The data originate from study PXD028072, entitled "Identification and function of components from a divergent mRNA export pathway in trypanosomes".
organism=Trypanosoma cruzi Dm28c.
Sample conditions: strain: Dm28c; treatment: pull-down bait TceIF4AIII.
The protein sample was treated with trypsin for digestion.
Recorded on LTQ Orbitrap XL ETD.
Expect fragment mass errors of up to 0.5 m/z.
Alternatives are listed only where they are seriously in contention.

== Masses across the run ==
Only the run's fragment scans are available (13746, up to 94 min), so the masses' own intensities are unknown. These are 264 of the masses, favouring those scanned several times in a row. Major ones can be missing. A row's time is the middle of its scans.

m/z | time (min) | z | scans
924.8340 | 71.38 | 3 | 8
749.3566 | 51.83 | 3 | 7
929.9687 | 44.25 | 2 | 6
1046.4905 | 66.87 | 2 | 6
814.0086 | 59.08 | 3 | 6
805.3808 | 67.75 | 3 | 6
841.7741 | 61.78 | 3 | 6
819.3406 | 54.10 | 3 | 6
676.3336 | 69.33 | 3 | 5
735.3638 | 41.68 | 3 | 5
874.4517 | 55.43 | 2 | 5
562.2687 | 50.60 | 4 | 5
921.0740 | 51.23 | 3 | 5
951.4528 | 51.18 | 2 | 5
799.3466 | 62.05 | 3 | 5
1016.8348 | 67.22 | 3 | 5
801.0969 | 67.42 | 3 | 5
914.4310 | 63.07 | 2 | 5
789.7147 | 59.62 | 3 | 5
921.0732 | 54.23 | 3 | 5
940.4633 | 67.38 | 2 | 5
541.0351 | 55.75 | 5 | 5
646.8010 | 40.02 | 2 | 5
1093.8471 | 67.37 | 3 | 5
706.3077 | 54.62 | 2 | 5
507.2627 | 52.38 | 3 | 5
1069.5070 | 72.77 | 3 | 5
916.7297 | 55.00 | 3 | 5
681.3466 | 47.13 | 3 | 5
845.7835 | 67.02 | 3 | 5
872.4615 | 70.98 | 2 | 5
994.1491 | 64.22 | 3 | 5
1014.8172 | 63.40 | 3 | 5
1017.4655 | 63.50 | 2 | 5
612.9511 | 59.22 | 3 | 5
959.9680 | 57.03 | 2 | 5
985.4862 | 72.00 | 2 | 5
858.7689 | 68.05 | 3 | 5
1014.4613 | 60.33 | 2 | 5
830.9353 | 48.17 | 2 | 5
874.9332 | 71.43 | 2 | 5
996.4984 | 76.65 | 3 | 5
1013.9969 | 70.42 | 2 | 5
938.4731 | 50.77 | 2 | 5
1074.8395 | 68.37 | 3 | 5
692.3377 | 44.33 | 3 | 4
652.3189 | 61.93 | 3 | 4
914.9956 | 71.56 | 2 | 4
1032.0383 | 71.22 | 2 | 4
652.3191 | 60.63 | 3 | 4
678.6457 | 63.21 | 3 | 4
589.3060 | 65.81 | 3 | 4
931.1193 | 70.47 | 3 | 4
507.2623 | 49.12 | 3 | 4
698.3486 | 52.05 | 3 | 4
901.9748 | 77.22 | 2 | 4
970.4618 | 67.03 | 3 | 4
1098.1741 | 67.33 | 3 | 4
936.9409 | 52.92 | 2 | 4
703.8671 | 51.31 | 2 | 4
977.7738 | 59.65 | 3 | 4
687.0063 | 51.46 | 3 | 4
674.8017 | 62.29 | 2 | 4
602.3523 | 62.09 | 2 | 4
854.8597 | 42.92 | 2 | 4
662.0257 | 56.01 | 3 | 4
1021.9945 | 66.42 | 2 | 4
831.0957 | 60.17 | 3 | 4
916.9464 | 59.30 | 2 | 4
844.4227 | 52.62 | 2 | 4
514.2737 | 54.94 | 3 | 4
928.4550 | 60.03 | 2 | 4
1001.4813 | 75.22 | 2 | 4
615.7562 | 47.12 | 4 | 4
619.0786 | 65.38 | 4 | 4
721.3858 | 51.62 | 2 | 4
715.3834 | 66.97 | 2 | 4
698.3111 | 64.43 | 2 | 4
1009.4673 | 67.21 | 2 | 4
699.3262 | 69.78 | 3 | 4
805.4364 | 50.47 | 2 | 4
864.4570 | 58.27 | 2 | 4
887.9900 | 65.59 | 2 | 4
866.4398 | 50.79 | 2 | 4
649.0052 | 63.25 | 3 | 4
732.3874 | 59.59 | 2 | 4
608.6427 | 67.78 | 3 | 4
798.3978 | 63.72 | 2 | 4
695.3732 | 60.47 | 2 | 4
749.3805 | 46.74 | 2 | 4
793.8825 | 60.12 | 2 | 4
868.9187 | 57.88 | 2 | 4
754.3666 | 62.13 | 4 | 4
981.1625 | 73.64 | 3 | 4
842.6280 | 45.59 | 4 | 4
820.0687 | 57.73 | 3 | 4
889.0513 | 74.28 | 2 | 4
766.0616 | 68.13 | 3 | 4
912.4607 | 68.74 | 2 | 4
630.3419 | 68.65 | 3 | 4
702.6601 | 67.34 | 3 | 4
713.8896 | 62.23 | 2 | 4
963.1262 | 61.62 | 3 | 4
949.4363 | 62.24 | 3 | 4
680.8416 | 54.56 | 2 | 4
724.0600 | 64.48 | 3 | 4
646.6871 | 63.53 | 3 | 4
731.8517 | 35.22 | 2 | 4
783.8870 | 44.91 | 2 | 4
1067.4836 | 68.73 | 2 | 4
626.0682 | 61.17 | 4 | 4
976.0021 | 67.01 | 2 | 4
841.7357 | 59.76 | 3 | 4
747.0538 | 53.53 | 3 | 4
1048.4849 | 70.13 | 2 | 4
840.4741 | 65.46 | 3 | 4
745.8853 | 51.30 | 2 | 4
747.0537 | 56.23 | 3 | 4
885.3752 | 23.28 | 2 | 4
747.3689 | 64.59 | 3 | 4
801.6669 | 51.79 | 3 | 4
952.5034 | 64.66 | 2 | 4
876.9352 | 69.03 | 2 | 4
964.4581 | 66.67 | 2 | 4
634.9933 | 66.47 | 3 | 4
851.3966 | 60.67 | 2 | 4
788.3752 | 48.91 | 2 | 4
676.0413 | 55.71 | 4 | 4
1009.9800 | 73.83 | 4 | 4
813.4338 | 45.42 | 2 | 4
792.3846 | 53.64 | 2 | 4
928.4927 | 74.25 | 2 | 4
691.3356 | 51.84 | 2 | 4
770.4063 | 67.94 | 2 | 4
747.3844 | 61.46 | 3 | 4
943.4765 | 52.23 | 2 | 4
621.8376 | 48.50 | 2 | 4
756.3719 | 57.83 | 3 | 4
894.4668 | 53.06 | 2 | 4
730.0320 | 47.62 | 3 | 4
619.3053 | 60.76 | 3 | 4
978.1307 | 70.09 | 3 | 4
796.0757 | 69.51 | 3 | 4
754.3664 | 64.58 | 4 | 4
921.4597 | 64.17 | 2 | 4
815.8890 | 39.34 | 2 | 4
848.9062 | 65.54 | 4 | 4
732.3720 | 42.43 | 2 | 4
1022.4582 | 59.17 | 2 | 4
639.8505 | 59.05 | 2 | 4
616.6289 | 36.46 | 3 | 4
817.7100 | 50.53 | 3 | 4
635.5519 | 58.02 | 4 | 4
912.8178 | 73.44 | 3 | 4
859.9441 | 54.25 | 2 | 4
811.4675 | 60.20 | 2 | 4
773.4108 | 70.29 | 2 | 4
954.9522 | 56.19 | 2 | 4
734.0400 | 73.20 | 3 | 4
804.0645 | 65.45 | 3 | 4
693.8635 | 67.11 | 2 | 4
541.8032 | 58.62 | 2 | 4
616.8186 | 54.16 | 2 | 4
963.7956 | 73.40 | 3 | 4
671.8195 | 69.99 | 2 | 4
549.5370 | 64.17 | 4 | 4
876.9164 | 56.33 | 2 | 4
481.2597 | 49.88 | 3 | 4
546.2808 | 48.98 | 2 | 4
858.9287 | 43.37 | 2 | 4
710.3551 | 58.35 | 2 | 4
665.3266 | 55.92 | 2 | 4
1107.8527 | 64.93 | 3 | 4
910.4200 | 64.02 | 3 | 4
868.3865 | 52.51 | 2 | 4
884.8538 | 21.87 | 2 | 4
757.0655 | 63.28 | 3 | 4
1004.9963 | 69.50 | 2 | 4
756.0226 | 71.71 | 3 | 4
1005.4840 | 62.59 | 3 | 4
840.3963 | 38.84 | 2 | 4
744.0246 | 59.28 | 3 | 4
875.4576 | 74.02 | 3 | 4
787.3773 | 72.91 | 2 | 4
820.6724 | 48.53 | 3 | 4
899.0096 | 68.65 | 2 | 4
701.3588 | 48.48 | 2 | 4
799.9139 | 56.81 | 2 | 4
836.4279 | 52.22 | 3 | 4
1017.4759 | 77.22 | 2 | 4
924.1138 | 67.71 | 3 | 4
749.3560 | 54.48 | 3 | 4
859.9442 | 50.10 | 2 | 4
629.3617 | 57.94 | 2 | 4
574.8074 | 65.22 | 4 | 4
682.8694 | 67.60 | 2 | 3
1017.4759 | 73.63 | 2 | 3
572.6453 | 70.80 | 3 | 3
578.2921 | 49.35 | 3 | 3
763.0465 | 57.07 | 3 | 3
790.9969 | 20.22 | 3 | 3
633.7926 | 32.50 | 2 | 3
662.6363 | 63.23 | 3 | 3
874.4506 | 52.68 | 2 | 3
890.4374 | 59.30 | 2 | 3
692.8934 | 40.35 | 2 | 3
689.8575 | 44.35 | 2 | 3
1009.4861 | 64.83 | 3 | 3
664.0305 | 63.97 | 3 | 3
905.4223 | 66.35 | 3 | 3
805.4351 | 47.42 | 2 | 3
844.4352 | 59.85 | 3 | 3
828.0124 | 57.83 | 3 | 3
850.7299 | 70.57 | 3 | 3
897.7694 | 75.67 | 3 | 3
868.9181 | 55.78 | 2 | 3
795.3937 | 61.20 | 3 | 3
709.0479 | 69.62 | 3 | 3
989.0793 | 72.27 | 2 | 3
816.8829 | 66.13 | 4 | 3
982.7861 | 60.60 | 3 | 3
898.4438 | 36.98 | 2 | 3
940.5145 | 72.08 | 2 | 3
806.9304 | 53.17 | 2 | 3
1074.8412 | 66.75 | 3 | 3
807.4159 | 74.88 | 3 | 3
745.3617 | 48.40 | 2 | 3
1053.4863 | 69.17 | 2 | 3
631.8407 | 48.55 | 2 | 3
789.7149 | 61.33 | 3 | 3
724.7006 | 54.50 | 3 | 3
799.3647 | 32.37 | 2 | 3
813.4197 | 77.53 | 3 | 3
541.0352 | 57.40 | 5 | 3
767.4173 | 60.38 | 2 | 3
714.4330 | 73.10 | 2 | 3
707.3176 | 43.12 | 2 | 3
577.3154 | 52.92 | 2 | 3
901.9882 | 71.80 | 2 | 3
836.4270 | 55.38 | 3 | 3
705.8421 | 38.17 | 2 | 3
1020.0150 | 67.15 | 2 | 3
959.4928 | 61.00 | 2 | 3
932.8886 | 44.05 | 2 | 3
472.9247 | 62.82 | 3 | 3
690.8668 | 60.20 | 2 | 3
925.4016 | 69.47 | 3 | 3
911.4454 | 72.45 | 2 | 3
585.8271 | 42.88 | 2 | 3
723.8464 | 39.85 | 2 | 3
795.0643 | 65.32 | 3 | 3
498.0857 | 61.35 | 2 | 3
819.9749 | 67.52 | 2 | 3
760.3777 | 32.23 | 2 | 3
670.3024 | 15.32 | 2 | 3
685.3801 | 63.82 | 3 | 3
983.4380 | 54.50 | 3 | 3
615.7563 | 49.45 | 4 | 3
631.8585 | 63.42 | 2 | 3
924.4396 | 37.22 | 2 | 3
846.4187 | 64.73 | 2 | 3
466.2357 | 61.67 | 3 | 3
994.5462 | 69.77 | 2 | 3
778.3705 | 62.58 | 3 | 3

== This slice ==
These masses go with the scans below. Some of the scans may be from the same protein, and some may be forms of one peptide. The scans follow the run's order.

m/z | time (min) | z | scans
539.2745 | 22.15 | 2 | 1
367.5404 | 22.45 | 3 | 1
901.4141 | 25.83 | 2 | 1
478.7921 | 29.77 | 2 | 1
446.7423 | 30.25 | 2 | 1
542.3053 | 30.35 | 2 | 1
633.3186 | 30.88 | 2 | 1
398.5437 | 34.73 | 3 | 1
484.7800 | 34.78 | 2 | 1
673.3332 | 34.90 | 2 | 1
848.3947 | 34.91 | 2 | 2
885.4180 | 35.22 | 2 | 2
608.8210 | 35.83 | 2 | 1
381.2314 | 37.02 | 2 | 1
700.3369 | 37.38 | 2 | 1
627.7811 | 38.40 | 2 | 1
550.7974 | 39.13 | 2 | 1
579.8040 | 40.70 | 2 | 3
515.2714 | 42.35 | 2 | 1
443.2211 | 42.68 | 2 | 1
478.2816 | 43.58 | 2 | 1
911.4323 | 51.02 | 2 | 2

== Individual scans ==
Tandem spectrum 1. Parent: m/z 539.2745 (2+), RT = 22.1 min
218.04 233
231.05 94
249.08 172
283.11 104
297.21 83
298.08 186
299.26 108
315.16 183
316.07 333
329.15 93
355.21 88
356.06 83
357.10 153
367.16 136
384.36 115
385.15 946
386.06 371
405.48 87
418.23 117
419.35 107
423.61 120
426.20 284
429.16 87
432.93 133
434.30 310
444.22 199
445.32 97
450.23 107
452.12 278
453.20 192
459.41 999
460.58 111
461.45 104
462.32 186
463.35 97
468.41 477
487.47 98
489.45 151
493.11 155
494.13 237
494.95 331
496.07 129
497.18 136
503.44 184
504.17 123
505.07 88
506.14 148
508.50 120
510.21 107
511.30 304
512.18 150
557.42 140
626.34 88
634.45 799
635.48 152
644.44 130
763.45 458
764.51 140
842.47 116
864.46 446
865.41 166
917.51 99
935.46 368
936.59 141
Annotated peaks: 218.04: y2, 434.30: y4, 634.45: y6, 763.45: y7, 864.46: y8, 432.93: y8(2+), 935.46: y9, 468.41: y9(2+), 315.16: b4, 444.22: b5, 329.15: y3-18, 917.51: y9-18, 297.21: b4-18, 426.20: b5-18, 626.34: b7-18, 842.47: b9-18, 635.48: y6 M+1, 764.51: y7 M+1, 865.41: y8 M+1, 936.59: y9 M+1
Top candidate: AAATELSSEAK (99%)

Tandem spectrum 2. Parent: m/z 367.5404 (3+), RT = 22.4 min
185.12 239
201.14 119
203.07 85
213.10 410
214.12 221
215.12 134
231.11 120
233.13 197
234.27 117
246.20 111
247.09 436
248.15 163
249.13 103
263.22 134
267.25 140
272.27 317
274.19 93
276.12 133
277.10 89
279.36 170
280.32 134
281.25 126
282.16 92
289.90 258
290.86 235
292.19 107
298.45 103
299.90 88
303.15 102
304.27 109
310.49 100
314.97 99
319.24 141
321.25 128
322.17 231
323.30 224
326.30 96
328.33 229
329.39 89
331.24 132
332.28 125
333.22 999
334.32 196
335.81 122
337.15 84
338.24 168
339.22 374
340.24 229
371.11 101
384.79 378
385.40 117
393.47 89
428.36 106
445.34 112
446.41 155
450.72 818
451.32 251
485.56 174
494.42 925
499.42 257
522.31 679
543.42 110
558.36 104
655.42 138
Annotated peaks: 246.20: y2, 333.22: y3, 446.41: y4, 543.42: y5, 272.27: y5(2+), 450.72: y8(2+), 494.42: y9(2+), 201.14: b2, 558.36: b5, 655.42: b6, 328.33: b6(2+), 384.79: b7(2+), 428.36: b8(2+) or y4-18
Top candidate: LSNKDPLSAR (99%)

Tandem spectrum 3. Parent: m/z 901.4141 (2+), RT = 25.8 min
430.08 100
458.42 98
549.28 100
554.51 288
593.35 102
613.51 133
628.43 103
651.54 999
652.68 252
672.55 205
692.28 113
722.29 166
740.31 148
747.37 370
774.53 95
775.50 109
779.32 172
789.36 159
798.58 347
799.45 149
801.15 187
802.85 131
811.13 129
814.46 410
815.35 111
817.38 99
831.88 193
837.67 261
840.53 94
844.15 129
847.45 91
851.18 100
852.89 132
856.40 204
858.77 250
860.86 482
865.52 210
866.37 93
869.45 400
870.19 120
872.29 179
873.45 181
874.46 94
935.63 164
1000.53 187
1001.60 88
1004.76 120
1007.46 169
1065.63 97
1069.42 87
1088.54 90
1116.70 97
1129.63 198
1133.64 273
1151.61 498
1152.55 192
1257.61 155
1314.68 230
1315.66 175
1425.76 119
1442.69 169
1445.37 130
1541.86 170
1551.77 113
Annotated peaks: 554.51: y5, 651.54: y6, 798.58: y7, 1000.53: y9, 1129.63: y10, 1257.61: y11, 1314.68: y12, 1541.86: y14, 1151.61: b10, 1133.64: b10-18, 774.53: a7, 1425.76: b13-17 or y13-17, 1442.69: y13 or b13, 652.68: y6 M+1, 799.45: y7 M+1, 1001.60: y9 M+1, 1152.55: b10 M+1, 1315.66: y12 M+1
Top candidate: M[+15.9949]IVQGQESDM[+15.9949]PPPGQR (99%)

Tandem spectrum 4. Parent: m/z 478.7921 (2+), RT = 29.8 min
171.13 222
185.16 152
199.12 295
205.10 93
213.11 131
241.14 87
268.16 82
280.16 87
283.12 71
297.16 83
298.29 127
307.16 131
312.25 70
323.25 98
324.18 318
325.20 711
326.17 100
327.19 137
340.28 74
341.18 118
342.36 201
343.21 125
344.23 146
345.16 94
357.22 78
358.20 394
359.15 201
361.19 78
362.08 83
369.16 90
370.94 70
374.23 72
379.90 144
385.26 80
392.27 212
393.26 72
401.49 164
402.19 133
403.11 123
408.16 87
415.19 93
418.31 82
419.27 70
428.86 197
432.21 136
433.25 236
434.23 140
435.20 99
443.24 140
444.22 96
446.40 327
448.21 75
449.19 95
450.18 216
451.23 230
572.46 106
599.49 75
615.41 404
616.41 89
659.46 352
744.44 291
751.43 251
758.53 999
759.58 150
Annotated peaks: 358.20: y3, 572.46: y5, 659.46: y6, 758.53: y7, 379.90: y7(2+), 199.12: b2, 298.29: b3, 385.26: b4, 599.49: b6, 340.28: y3-18, 341.18: y3-17, 370.94: y7-18(2+), 280.16: b3-18, 171.13: a2, 357.22: a4, 759.58: y7 M+1
Top candidate: VVVSTLPNK (99%)

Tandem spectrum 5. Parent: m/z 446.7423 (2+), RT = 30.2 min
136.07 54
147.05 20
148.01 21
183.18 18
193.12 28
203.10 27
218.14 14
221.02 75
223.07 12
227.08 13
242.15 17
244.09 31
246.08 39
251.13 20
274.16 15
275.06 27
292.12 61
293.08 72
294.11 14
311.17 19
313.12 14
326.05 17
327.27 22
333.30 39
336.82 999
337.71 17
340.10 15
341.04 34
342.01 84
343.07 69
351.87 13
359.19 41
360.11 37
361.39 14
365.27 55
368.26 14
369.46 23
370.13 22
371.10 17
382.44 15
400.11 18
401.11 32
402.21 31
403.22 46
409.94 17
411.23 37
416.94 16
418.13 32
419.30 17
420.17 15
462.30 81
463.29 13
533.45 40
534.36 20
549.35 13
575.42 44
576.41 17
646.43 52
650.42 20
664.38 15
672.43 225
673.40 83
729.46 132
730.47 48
Annotated peaks: 246.08: y2, 333.30: y3, 462.30: y4, 575.42: y5, 672.43: y6, 336.82: y6(2+), 729.46: y7, 365.27: y7(2+), 203.10: b2-18, 193.12: a2, 403.22: a4, 463.29: y4 M+1, 576.41: y5 M+1, 673.40: y6 M+1, 730.47: y7 M+1
Top candidate: YGPIESVK (99%)

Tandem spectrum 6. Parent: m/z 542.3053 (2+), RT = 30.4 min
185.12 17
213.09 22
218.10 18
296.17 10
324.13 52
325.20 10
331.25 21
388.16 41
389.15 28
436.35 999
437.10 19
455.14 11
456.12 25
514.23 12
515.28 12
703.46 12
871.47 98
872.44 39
Annotated peaks: 388.16: y8(2+), 871.47: y9, 436.35: y9(2+), 213.09: b2, 872.44: y9 M+1
Top candidate: LVPAADSSPVK (75%)

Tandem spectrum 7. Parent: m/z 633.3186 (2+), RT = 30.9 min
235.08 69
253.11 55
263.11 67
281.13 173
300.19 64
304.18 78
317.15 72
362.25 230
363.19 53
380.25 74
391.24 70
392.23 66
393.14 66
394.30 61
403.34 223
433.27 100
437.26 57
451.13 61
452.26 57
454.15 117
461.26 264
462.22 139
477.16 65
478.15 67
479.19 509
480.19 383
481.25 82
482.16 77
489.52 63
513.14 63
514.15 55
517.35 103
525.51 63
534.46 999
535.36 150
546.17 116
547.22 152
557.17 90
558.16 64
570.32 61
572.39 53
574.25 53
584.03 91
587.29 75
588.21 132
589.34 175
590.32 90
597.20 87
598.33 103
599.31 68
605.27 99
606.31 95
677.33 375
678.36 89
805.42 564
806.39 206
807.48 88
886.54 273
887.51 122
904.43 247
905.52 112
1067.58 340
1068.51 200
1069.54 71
Annotated peaks: 304.18: y2, 517.35: y4, 677.33: y5, 805.42: y6, 904.43: y7, 1067.58: y8, 534.46: y8(2+), 584.03: y9(2+), 362.25: b3, 461.26: b4, 589.34: b5, 886.54: y7-18, 572.39: b5-17, 433.27: a4, 403.34: y3 or y6(2+), 363.19: b3 M+1, 590.32: b5 M+1, 678.36: y5 M+1, 806.39: y6 M+1, 887.51: y7-18 M+1, 905.52: y7 M+1, 1068.51: y8 M+1
Top candidate: VVYVQC[+57.0215]NVER (99%)

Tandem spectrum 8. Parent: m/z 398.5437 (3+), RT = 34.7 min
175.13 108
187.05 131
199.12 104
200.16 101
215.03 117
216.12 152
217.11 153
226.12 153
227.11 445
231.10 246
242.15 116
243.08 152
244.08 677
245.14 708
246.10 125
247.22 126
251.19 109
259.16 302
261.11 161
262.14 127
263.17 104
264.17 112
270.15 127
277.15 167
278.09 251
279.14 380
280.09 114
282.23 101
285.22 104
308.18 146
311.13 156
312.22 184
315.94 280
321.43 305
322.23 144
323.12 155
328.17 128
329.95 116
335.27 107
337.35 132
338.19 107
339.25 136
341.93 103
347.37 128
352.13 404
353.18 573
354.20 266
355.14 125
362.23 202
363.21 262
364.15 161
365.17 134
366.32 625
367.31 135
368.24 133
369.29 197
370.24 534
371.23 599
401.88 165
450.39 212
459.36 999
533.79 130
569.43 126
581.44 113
Annotated peaks: 175.13: y1, 315.94: y5(2+), 366.32: y6(2+), 401.88: y7(2+), 459.36: y8(2+), 277.15: b2, 339.25: b6(2+), 259.16: y4(2+) or b2-18
Top candidate: EFDATLDKVR (95%)

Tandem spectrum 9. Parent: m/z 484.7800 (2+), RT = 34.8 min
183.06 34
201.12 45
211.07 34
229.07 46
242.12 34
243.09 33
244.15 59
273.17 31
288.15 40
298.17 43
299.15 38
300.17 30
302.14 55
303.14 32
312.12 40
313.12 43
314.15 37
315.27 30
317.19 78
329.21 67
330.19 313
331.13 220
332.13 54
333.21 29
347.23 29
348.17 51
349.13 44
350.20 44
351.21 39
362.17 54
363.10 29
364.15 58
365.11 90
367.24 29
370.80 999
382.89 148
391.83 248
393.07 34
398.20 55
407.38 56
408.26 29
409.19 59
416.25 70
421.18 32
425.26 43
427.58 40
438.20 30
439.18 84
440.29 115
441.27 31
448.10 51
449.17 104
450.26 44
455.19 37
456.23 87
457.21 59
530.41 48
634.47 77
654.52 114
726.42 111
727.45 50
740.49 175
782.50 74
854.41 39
Annotated peaks: 317.19: y3, 416.25: y4, 530.41: y5, 740.49: y7, 370.80: y7(2+), 439.18: b4, 211.07: b2-18, 421.18: b4-18, 201.12: a2, 298.17: a3
Top candidate: EVPLNVAAR (70%)

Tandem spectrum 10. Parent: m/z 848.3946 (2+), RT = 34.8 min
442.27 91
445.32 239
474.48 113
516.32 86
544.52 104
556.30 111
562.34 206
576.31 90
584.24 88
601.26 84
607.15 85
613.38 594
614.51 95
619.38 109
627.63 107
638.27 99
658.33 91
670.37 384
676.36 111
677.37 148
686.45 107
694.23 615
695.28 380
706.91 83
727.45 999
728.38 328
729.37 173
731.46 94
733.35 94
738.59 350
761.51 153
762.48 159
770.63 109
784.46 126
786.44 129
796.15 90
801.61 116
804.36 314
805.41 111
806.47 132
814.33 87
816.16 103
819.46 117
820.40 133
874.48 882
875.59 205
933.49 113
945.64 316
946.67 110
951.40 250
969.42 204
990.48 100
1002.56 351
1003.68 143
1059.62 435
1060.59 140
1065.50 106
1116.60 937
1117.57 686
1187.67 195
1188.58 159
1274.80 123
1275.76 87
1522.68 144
Annotated peaks: 445.32: y4, 516.32: y5, 613.38: y6, 670.37: y7, 727.45: y8, 874.48: y9, 945.64: y10, 1002.56: y11, 1059.62: y12, 1116.60: y13, 1187.67: y14, 1274.80: y15, 738.59: y18(2+), 694.23: b9, 969.42: b12, 562.34: b7-18, 619.38: b8-18, 676.36: b9-18, 733.35: b10-18, 804.36: b11-18, 951.40: b12-18, 1065.50: b14-18, 614.51: y6 M+1, 728.38: y8 M+1, 805.41: b11-18 M+1, 875.59: y9 M+1, 946.67: y10 M+1, 1003.68: y11 M+1, 1060.59: y12 M+1, 1117.57: y13 M+1, 1188.58: y14 M+1, 1275.76: y15 M+1
Top candidate: GYGGSSAGGGAFGGPAGNVR (99%)

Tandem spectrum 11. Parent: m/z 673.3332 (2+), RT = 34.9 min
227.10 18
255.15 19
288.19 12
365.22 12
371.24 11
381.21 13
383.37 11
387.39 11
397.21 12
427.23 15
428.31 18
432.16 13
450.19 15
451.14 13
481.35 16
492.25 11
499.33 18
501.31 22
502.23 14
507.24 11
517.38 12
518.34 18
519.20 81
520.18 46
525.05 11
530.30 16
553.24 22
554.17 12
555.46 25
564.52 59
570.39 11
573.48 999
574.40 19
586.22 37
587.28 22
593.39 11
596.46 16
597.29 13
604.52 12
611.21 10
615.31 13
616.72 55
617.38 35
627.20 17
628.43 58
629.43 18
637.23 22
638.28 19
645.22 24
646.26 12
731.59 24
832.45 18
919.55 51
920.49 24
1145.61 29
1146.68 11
Annotated peaks: 731.59: y6, 919.55: y8, 1145.61: y10, 573.48: y10(2+), 564.52: y10-18(2+), 920.49: y8 M+1, 1146.68: y10 M+1
Top candidate: ISPESTDNDVLR (98%)

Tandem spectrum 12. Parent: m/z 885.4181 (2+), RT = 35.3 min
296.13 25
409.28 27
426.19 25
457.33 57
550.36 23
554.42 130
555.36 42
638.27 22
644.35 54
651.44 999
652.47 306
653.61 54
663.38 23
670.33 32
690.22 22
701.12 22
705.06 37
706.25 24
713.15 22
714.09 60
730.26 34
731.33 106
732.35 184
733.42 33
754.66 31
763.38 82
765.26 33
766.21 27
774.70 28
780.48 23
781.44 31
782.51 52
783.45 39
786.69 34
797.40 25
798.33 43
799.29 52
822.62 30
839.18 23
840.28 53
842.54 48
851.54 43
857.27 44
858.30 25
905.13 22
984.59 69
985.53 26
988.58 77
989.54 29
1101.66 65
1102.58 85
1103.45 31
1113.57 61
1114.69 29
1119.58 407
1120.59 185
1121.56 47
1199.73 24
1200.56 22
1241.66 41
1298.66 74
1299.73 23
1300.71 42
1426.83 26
Relative to scan 3, this peptide measures about 31.99 Da lighter. Shared peaks include that scan's y5 and y6. Shifted by that mass: scan 3's b10 to 1119.58.
Annotated peaks: 457.33: y4, 554.42: y5, 651.44: y6, 782.51: y7, 984.59: y9, 1113.57: y10, 1241.66: y11, 1298.66: y12, 1426.83: y13, 763.38: y14(2+), 988.58: b9, 1119.58: b10, 1102.58: b10-17, 555.36: y5 M+1, 652.47: y6 M+1, 985.53: y9 M+1, 989.54: b9 M+1, 1103.45: b10-17 M+1, 1114.69: y10 M+1, 1120.59: b10 M+1, 1299.73: y12 M+1
Top candidate: MIVQGQESDMPPPGQR (99%)

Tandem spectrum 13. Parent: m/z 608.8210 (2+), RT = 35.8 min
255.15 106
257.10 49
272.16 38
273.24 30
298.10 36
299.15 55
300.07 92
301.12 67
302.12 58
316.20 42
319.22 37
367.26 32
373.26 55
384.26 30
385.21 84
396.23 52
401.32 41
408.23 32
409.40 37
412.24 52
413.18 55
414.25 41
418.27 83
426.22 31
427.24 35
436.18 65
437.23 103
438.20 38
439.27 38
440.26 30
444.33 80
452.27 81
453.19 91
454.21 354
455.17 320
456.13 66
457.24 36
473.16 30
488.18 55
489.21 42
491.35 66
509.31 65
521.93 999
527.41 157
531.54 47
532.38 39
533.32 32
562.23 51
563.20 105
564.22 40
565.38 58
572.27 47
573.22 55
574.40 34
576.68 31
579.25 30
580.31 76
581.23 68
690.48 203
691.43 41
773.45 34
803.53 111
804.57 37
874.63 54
Annotated peaks: 373.26: y3, 444.33: y4, 690.48: y6, 803.53: y7, 874.63: y8, 521.93: y10(2+), 272.16: b3, 527.41: b6, 773.45: b8, 255.15: b3-17, 396.23: b5-18, 509.31: b6-18, 691.43: y6 M+1, 804.57: y7 M+1
Top candidate: SSPAALVM[+15.9949]APTR (99%)

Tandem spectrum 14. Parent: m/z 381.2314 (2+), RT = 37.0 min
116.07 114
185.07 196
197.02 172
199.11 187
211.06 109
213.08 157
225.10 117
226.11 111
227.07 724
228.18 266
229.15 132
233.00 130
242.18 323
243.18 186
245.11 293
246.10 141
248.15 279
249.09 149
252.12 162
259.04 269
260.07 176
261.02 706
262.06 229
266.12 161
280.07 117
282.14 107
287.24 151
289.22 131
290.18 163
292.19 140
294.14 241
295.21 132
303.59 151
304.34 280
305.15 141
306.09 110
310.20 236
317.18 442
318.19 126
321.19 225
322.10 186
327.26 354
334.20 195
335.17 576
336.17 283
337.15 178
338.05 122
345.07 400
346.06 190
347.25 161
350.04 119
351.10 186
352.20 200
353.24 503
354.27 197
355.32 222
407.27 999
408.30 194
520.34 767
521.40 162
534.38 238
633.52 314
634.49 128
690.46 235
Annotated peaks: 310.20: y2, 407.27: y3, 520.34: y4, 261.02: y4(2+), 633.52: y5, 317.18: y5(2+), 690.46: y6, 242.18: b3, 355.32: b4, 292.19: y2-18, 408.30: y3 M+1, 521.40: y4 M+1, 634.49: y5 M+1
Top candidate: AGLLPYK (75%)

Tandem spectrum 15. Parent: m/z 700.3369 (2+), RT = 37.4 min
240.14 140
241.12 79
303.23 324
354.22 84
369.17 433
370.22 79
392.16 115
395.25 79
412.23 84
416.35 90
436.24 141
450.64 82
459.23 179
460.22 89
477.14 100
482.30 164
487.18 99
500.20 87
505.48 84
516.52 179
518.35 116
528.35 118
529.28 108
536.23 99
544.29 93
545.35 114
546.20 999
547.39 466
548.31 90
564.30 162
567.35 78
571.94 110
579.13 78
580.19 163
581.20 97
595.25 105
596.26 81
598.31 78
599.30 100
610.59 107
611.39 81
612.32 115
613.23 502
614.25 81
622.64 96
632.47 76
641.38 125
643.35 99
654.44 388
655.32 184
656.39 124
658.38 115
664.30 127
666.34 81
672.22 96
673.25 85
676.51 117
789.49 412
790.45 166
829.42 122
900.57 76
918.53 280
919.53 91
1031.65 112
Annotated peaks: 303.23: y2, 547.39: y4, 676.51: y5, 789.49: y6, 395.25: y6(2+), 918.53: y7, 1031.65: y8, 516.52: y8(2+), 240.14: b2, 369.17: b3, 482.30: b4, 613.23: b10(2+), 658.38: y5-18, 900.57: y7-18, 370.22: b3 M+1, 548.31: y4 M+1, 790.45: y6 M+1, 919.53: y7 M+1
Top candidate: [-17.0265]-QQELELEEDKR (99%)

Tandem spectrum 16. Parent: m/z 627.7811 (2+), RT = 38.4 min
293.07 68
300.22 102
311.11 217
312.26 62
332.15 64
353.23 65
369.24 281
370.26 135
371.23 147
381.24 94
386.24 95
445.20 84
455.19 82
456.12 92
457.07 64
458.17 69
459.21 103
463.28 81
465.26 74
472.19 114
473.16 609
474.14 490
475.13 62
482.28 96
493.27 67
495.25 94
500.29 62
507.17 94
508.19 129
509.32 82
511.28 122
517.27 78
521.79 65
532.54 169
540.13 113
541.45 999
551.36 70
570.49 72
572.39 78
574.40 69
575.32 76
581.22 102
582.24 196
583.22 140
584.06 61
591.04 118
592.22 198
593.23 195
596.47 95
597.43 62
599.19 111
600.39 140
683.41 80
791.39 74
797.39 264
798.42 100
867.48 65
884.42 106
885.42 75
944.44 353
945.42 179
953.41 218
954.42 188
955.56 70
Annotated peaks: 332.15: y3, 495.25: y4, 582.24: y5, 683.41: y6, 797.39: y7, 944.44: y8, 473.16: y8(2+), 541.45: y9(2+), 311.11: b2, 458.17: b3, 572.39: b4, 293.07: b2-18, 798.42: y7 M+1, 945.42: y8 M+1
Top candidate: [+42.0106]-MHFNTSYGQK (99%)

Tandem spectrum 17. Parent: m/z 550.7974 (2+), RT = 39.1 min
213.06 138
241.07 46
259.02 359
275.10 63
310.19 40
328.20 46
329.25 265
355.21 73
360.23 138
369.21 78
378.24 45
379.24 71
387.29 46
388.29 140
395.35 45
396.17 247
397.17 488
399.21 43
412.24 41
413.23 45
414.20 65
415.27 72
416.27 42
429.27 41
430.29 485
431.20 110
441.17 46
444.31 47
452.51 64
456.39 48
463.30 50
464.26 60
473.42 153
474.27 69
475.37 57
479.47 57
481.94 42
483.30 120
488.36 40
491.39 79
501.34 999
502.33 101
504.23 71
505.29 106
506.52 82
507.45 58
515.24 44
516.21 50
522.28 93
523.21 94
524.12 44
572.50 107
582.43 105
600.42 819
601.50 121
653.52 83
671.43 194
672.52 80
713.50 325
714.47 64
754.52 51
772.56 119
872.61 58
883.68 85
Annotated peaks: 329.25: y3, 430.29: y4, 501.34: y5, 600.42: y6, 713.50: y7, 883.68: y9, 522.28: y10(2+), 275.10: b3, 388.29: b4, 671.43: b7, 772.56: b8, 412.24: y4-18, 754.52: b8-18, 360.23: a4, 483.30: b5-18 or y5-18, 582.43: b6-18 or y6-18, 431.20: y4 M+1, 502.33: y5 M+1, 601.50: y6 M+1, 672.52: b7 M+1, 714.47: y7 M+1
Top candidate: GC[+57.0215]GLLVATPGR (99%)

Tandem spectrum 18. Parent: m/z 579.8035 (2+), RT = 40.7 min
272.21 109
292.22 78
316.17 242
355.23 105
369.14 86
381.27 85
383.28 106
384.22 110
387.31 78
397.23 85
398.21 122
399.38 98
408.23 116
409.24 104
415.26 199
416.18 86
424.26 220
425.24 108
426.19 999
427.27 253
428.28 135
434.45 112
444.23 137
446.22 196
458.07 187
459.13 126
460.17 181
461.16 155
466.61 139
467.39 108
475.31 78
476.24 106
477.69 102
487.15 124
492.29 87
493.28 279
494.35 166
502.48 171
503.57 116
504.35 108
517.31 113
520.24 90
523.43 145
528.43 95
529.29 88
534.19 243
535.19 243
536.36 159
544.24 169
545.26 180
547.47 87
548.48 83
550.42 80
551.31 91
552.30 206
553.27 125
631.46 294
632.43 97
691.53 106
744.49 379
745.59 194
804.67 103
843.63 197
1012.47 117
Annotated peaks: 517.31: y4, 631.46: y5, 744.49: y6, 843.63: y7, 316.17: b3, 415.26: b4, 528.43: b5, 1012.47: b9, 397.23: b4-18, 387.31: a4, 632.43: y5 M+1, 745.59: y6 M+1
Top candidate: DAEVLNEIQK (90%)

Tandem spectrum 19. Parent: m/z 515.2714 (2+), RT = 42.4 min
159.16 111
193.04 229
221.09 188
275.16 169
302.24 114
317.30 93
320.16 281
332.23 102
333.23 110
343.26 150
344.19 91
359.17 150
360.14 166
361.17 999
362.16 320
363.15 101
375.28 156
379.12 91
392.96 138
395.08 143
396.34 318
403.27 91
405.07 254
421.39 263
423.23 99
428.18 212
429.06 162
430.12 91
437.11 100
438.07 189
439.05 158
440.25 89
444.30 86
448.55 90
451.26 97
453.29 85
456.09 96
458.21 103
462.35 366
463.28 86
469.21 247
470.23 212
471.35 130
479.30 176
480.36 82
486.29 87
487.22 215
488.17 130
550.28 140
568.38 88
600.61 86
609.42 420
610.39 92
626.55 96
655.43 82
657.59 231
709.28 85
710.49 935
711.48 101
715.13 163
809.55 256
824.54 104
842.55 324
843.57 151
Annotated peaks: 375.28: y3, 462.35: y4, 609.42: y5, 710.49: y6, 809.55: y7, 221.09: b2, 320.16: b3, 421.39: b4, 568.38: b5, 655.43: b6, 444.30: y4-18, 396.34: y7-18(2+), 302.24: b3-18, 403.27: b4-18, 463.28: y4 M+1, 610.39: y5 M+1, 711.48: y6 M+1
Top candidate: GYVTFSSIR (99%)

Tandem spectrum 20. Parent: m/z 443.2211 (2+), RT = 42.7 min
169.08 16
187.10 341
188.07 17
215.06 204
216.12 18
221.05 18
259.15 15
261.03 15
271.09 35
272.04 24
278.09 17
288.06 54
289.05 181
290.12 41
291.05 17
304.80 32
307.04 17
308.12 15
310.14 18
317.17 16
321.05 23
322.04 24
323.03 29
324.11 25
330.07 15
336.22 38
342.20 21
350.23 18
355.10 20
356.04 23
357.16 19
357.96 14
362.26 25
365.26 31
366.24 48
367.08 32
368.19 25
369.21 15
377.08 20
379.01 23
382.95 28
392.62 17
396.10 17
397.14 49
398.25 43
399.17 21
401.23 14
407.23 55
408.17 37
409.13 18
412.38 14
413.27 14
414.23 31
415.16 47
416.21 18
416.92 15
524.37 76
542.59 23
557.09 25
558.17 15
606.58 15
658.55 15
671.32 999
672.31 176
Annotated peaks: none made
Top candidate: unidentified

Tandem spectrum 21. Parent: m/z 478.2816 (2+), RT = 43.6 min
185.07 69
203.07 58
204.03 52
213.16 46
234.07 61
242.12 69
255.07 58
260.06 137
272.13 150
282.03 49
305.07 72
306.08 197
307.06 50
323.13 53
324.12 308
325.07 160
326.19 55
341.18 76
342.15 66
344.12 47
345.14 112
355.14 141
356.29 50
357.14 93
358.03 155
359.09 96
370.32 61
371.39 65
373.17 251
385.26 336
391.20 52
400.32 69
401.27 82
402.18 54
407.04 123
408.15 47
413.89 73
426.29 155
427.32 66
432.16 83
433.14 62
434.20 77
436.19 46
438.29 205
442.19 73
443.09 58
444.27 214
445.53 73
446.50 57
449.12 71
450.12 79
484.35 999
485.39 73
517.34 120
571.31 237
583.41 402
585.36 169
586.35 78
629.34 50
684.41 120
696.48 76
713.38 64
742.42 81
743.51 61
Annotated peaks: 272.13: y2, 385.26: y3, 484.35: y4, 583.41: y5, 696.48: y6, 260.06: b3, 373.17: b4, 571.31: b6, 684.41: b7, 242.12: b3-18, 355.14: b4-18, 345.14: a4, 444.27: a5, 485.39: y4 M+1
Top candidate: SGDLVVLPR (99%)

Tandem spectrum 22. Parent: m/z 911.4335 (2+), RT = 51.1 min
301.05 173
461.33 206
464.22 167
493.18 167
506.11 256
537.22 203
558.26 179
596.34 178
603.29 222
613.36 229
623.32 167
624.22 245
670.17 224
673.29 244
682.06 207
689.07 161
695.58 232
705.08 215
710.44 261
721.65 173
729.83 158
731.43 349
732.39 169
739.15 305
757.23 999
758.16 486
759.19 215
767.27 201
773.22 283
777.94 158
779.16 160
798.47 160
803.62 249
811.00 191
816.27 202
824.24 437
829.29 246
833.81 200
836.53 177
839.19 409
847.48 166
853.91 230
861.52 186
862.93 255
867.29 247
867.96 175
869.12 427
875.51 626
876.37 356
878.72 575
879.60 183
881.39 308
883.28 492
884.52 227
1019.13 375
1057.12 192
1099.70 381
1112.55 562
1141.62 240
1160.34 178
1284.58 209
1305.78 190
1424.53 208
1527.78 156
Annotated peaks: none made
Top candidate: none found

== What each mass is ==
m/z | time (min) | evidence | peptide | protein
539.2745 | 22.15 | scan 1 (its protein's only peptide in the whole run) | AAATELSSEAK | Stress-induced protein sti1 (V5AUF3) (rests on one peptide)
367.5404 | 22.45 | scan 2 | LSNKDPLSAR | Dipeptidyl-peptidase (V5BL63)
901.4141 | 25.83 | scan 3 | M[+15.9949]IVQGQESDM[+15.9949]PPPGQR | Probable eukaryotic initiation factor 4A (V5BS80)
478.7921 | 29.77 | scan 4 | VVVSTLPNK | Dipeptidyl-peptidase (V5BL63)
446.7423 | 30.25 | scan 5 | YGPIESVK | U-rich RNA-binding protein UBP-2 (V5BNA6)
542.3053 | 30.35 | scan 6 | LVPAADSSPVK (uncertain) | acireductone dioxygenase (Fe(2+)-requiring) (V5D947), if the peptide is right
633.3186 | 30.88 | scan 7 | VVYVQC[+57.0215]NVER | acireductone dioxygenase (Fe(2+)-requiring) (V5D947)
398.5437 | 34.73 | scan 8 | EFDATLDKVR | acireductone dioxygenase (Fe(2+)-requiring) (V5D947)
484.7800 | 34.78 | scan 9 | EVPLNVAAR (uncertain) | Uncharacterized protein (V5D424), if the peptide is right
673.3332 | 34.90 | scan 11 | ISPESTDNDVLR | Uncharacterized protein (V5D424)
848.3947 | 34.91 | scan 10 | GYGGSSAGGGAFGGPAGNVR | Probable eukaryotic initiation factor 4A (V5BS80)
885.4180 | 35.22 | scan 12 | MIVQGQESDMPPPGQR | Probable eukaryotic initiation factor 4A (V5BS80)
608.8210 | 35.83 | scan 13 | SSPAALVM[+15.9949]APTR | Probable eukaryotic initiation factor 4A (V5BS80)
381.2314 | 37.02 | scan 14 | AGLLPYK (uncertain) | Uncharacterized protein (V5D424), if the peptide is right
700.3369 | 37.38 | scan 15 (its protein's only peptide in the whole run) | [-17.0265]-QQELELEEDKR | Cilia- and flagella-associated protein 45 (V5BJP2) (rests on one peptide)
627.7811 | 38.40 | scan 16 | [+42.0106]-MHFNTSYGQK | Probable eukaryotic initiation factor 4A (V5BS80)
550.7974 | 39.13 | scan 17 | GC[+57.0215]GLLVATPGR | Probable eukaryotic initiation factor 4A (V5BS80)
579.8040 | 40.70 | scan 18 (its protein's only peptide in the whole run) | DAEVLNEIQK | Putative retrotransposon hot spot (RHS) protein (A0A2V2UW94) (rests on one peptide)
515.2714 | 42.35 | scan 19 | GYVTFSSIR | Probable eukaryotic initiation factor 4A (V5BS80)
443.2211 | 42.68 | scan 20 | no label | -
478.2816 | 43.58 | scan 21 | SGDLVVLPR | acireductone dioxygenase (Fe(2+)-requiring) (V5D947)
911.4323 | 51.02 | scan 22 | no label | -

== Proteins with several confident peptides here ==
- Scans 2 and 4: 2 peptides of Dipeptidyl-peptidase (TCDM_06384, V5BL63). These scans cover residues 4-12 and 608-617 of its 677 residues.
- Scans 3, 10, 12, 13, 16, 17 and 19: 6 peptides of Probable eukaryotic initiation factor 4A (TCDM_00483, V5BS80). These scans cover residues 1-10, 208-219, 259-269, 277-285, 306-321 and 603-622 of its 631 residues.
- Scans 7, 8 and 21: 3 peptides of acireductone dioxygenase (Fe(2+)-requiring) (TCDM_08011, V5D947). These scans cover residues 121-129, 209-218 and 267-276 of its 331 residues. Scan 6 may belong here too.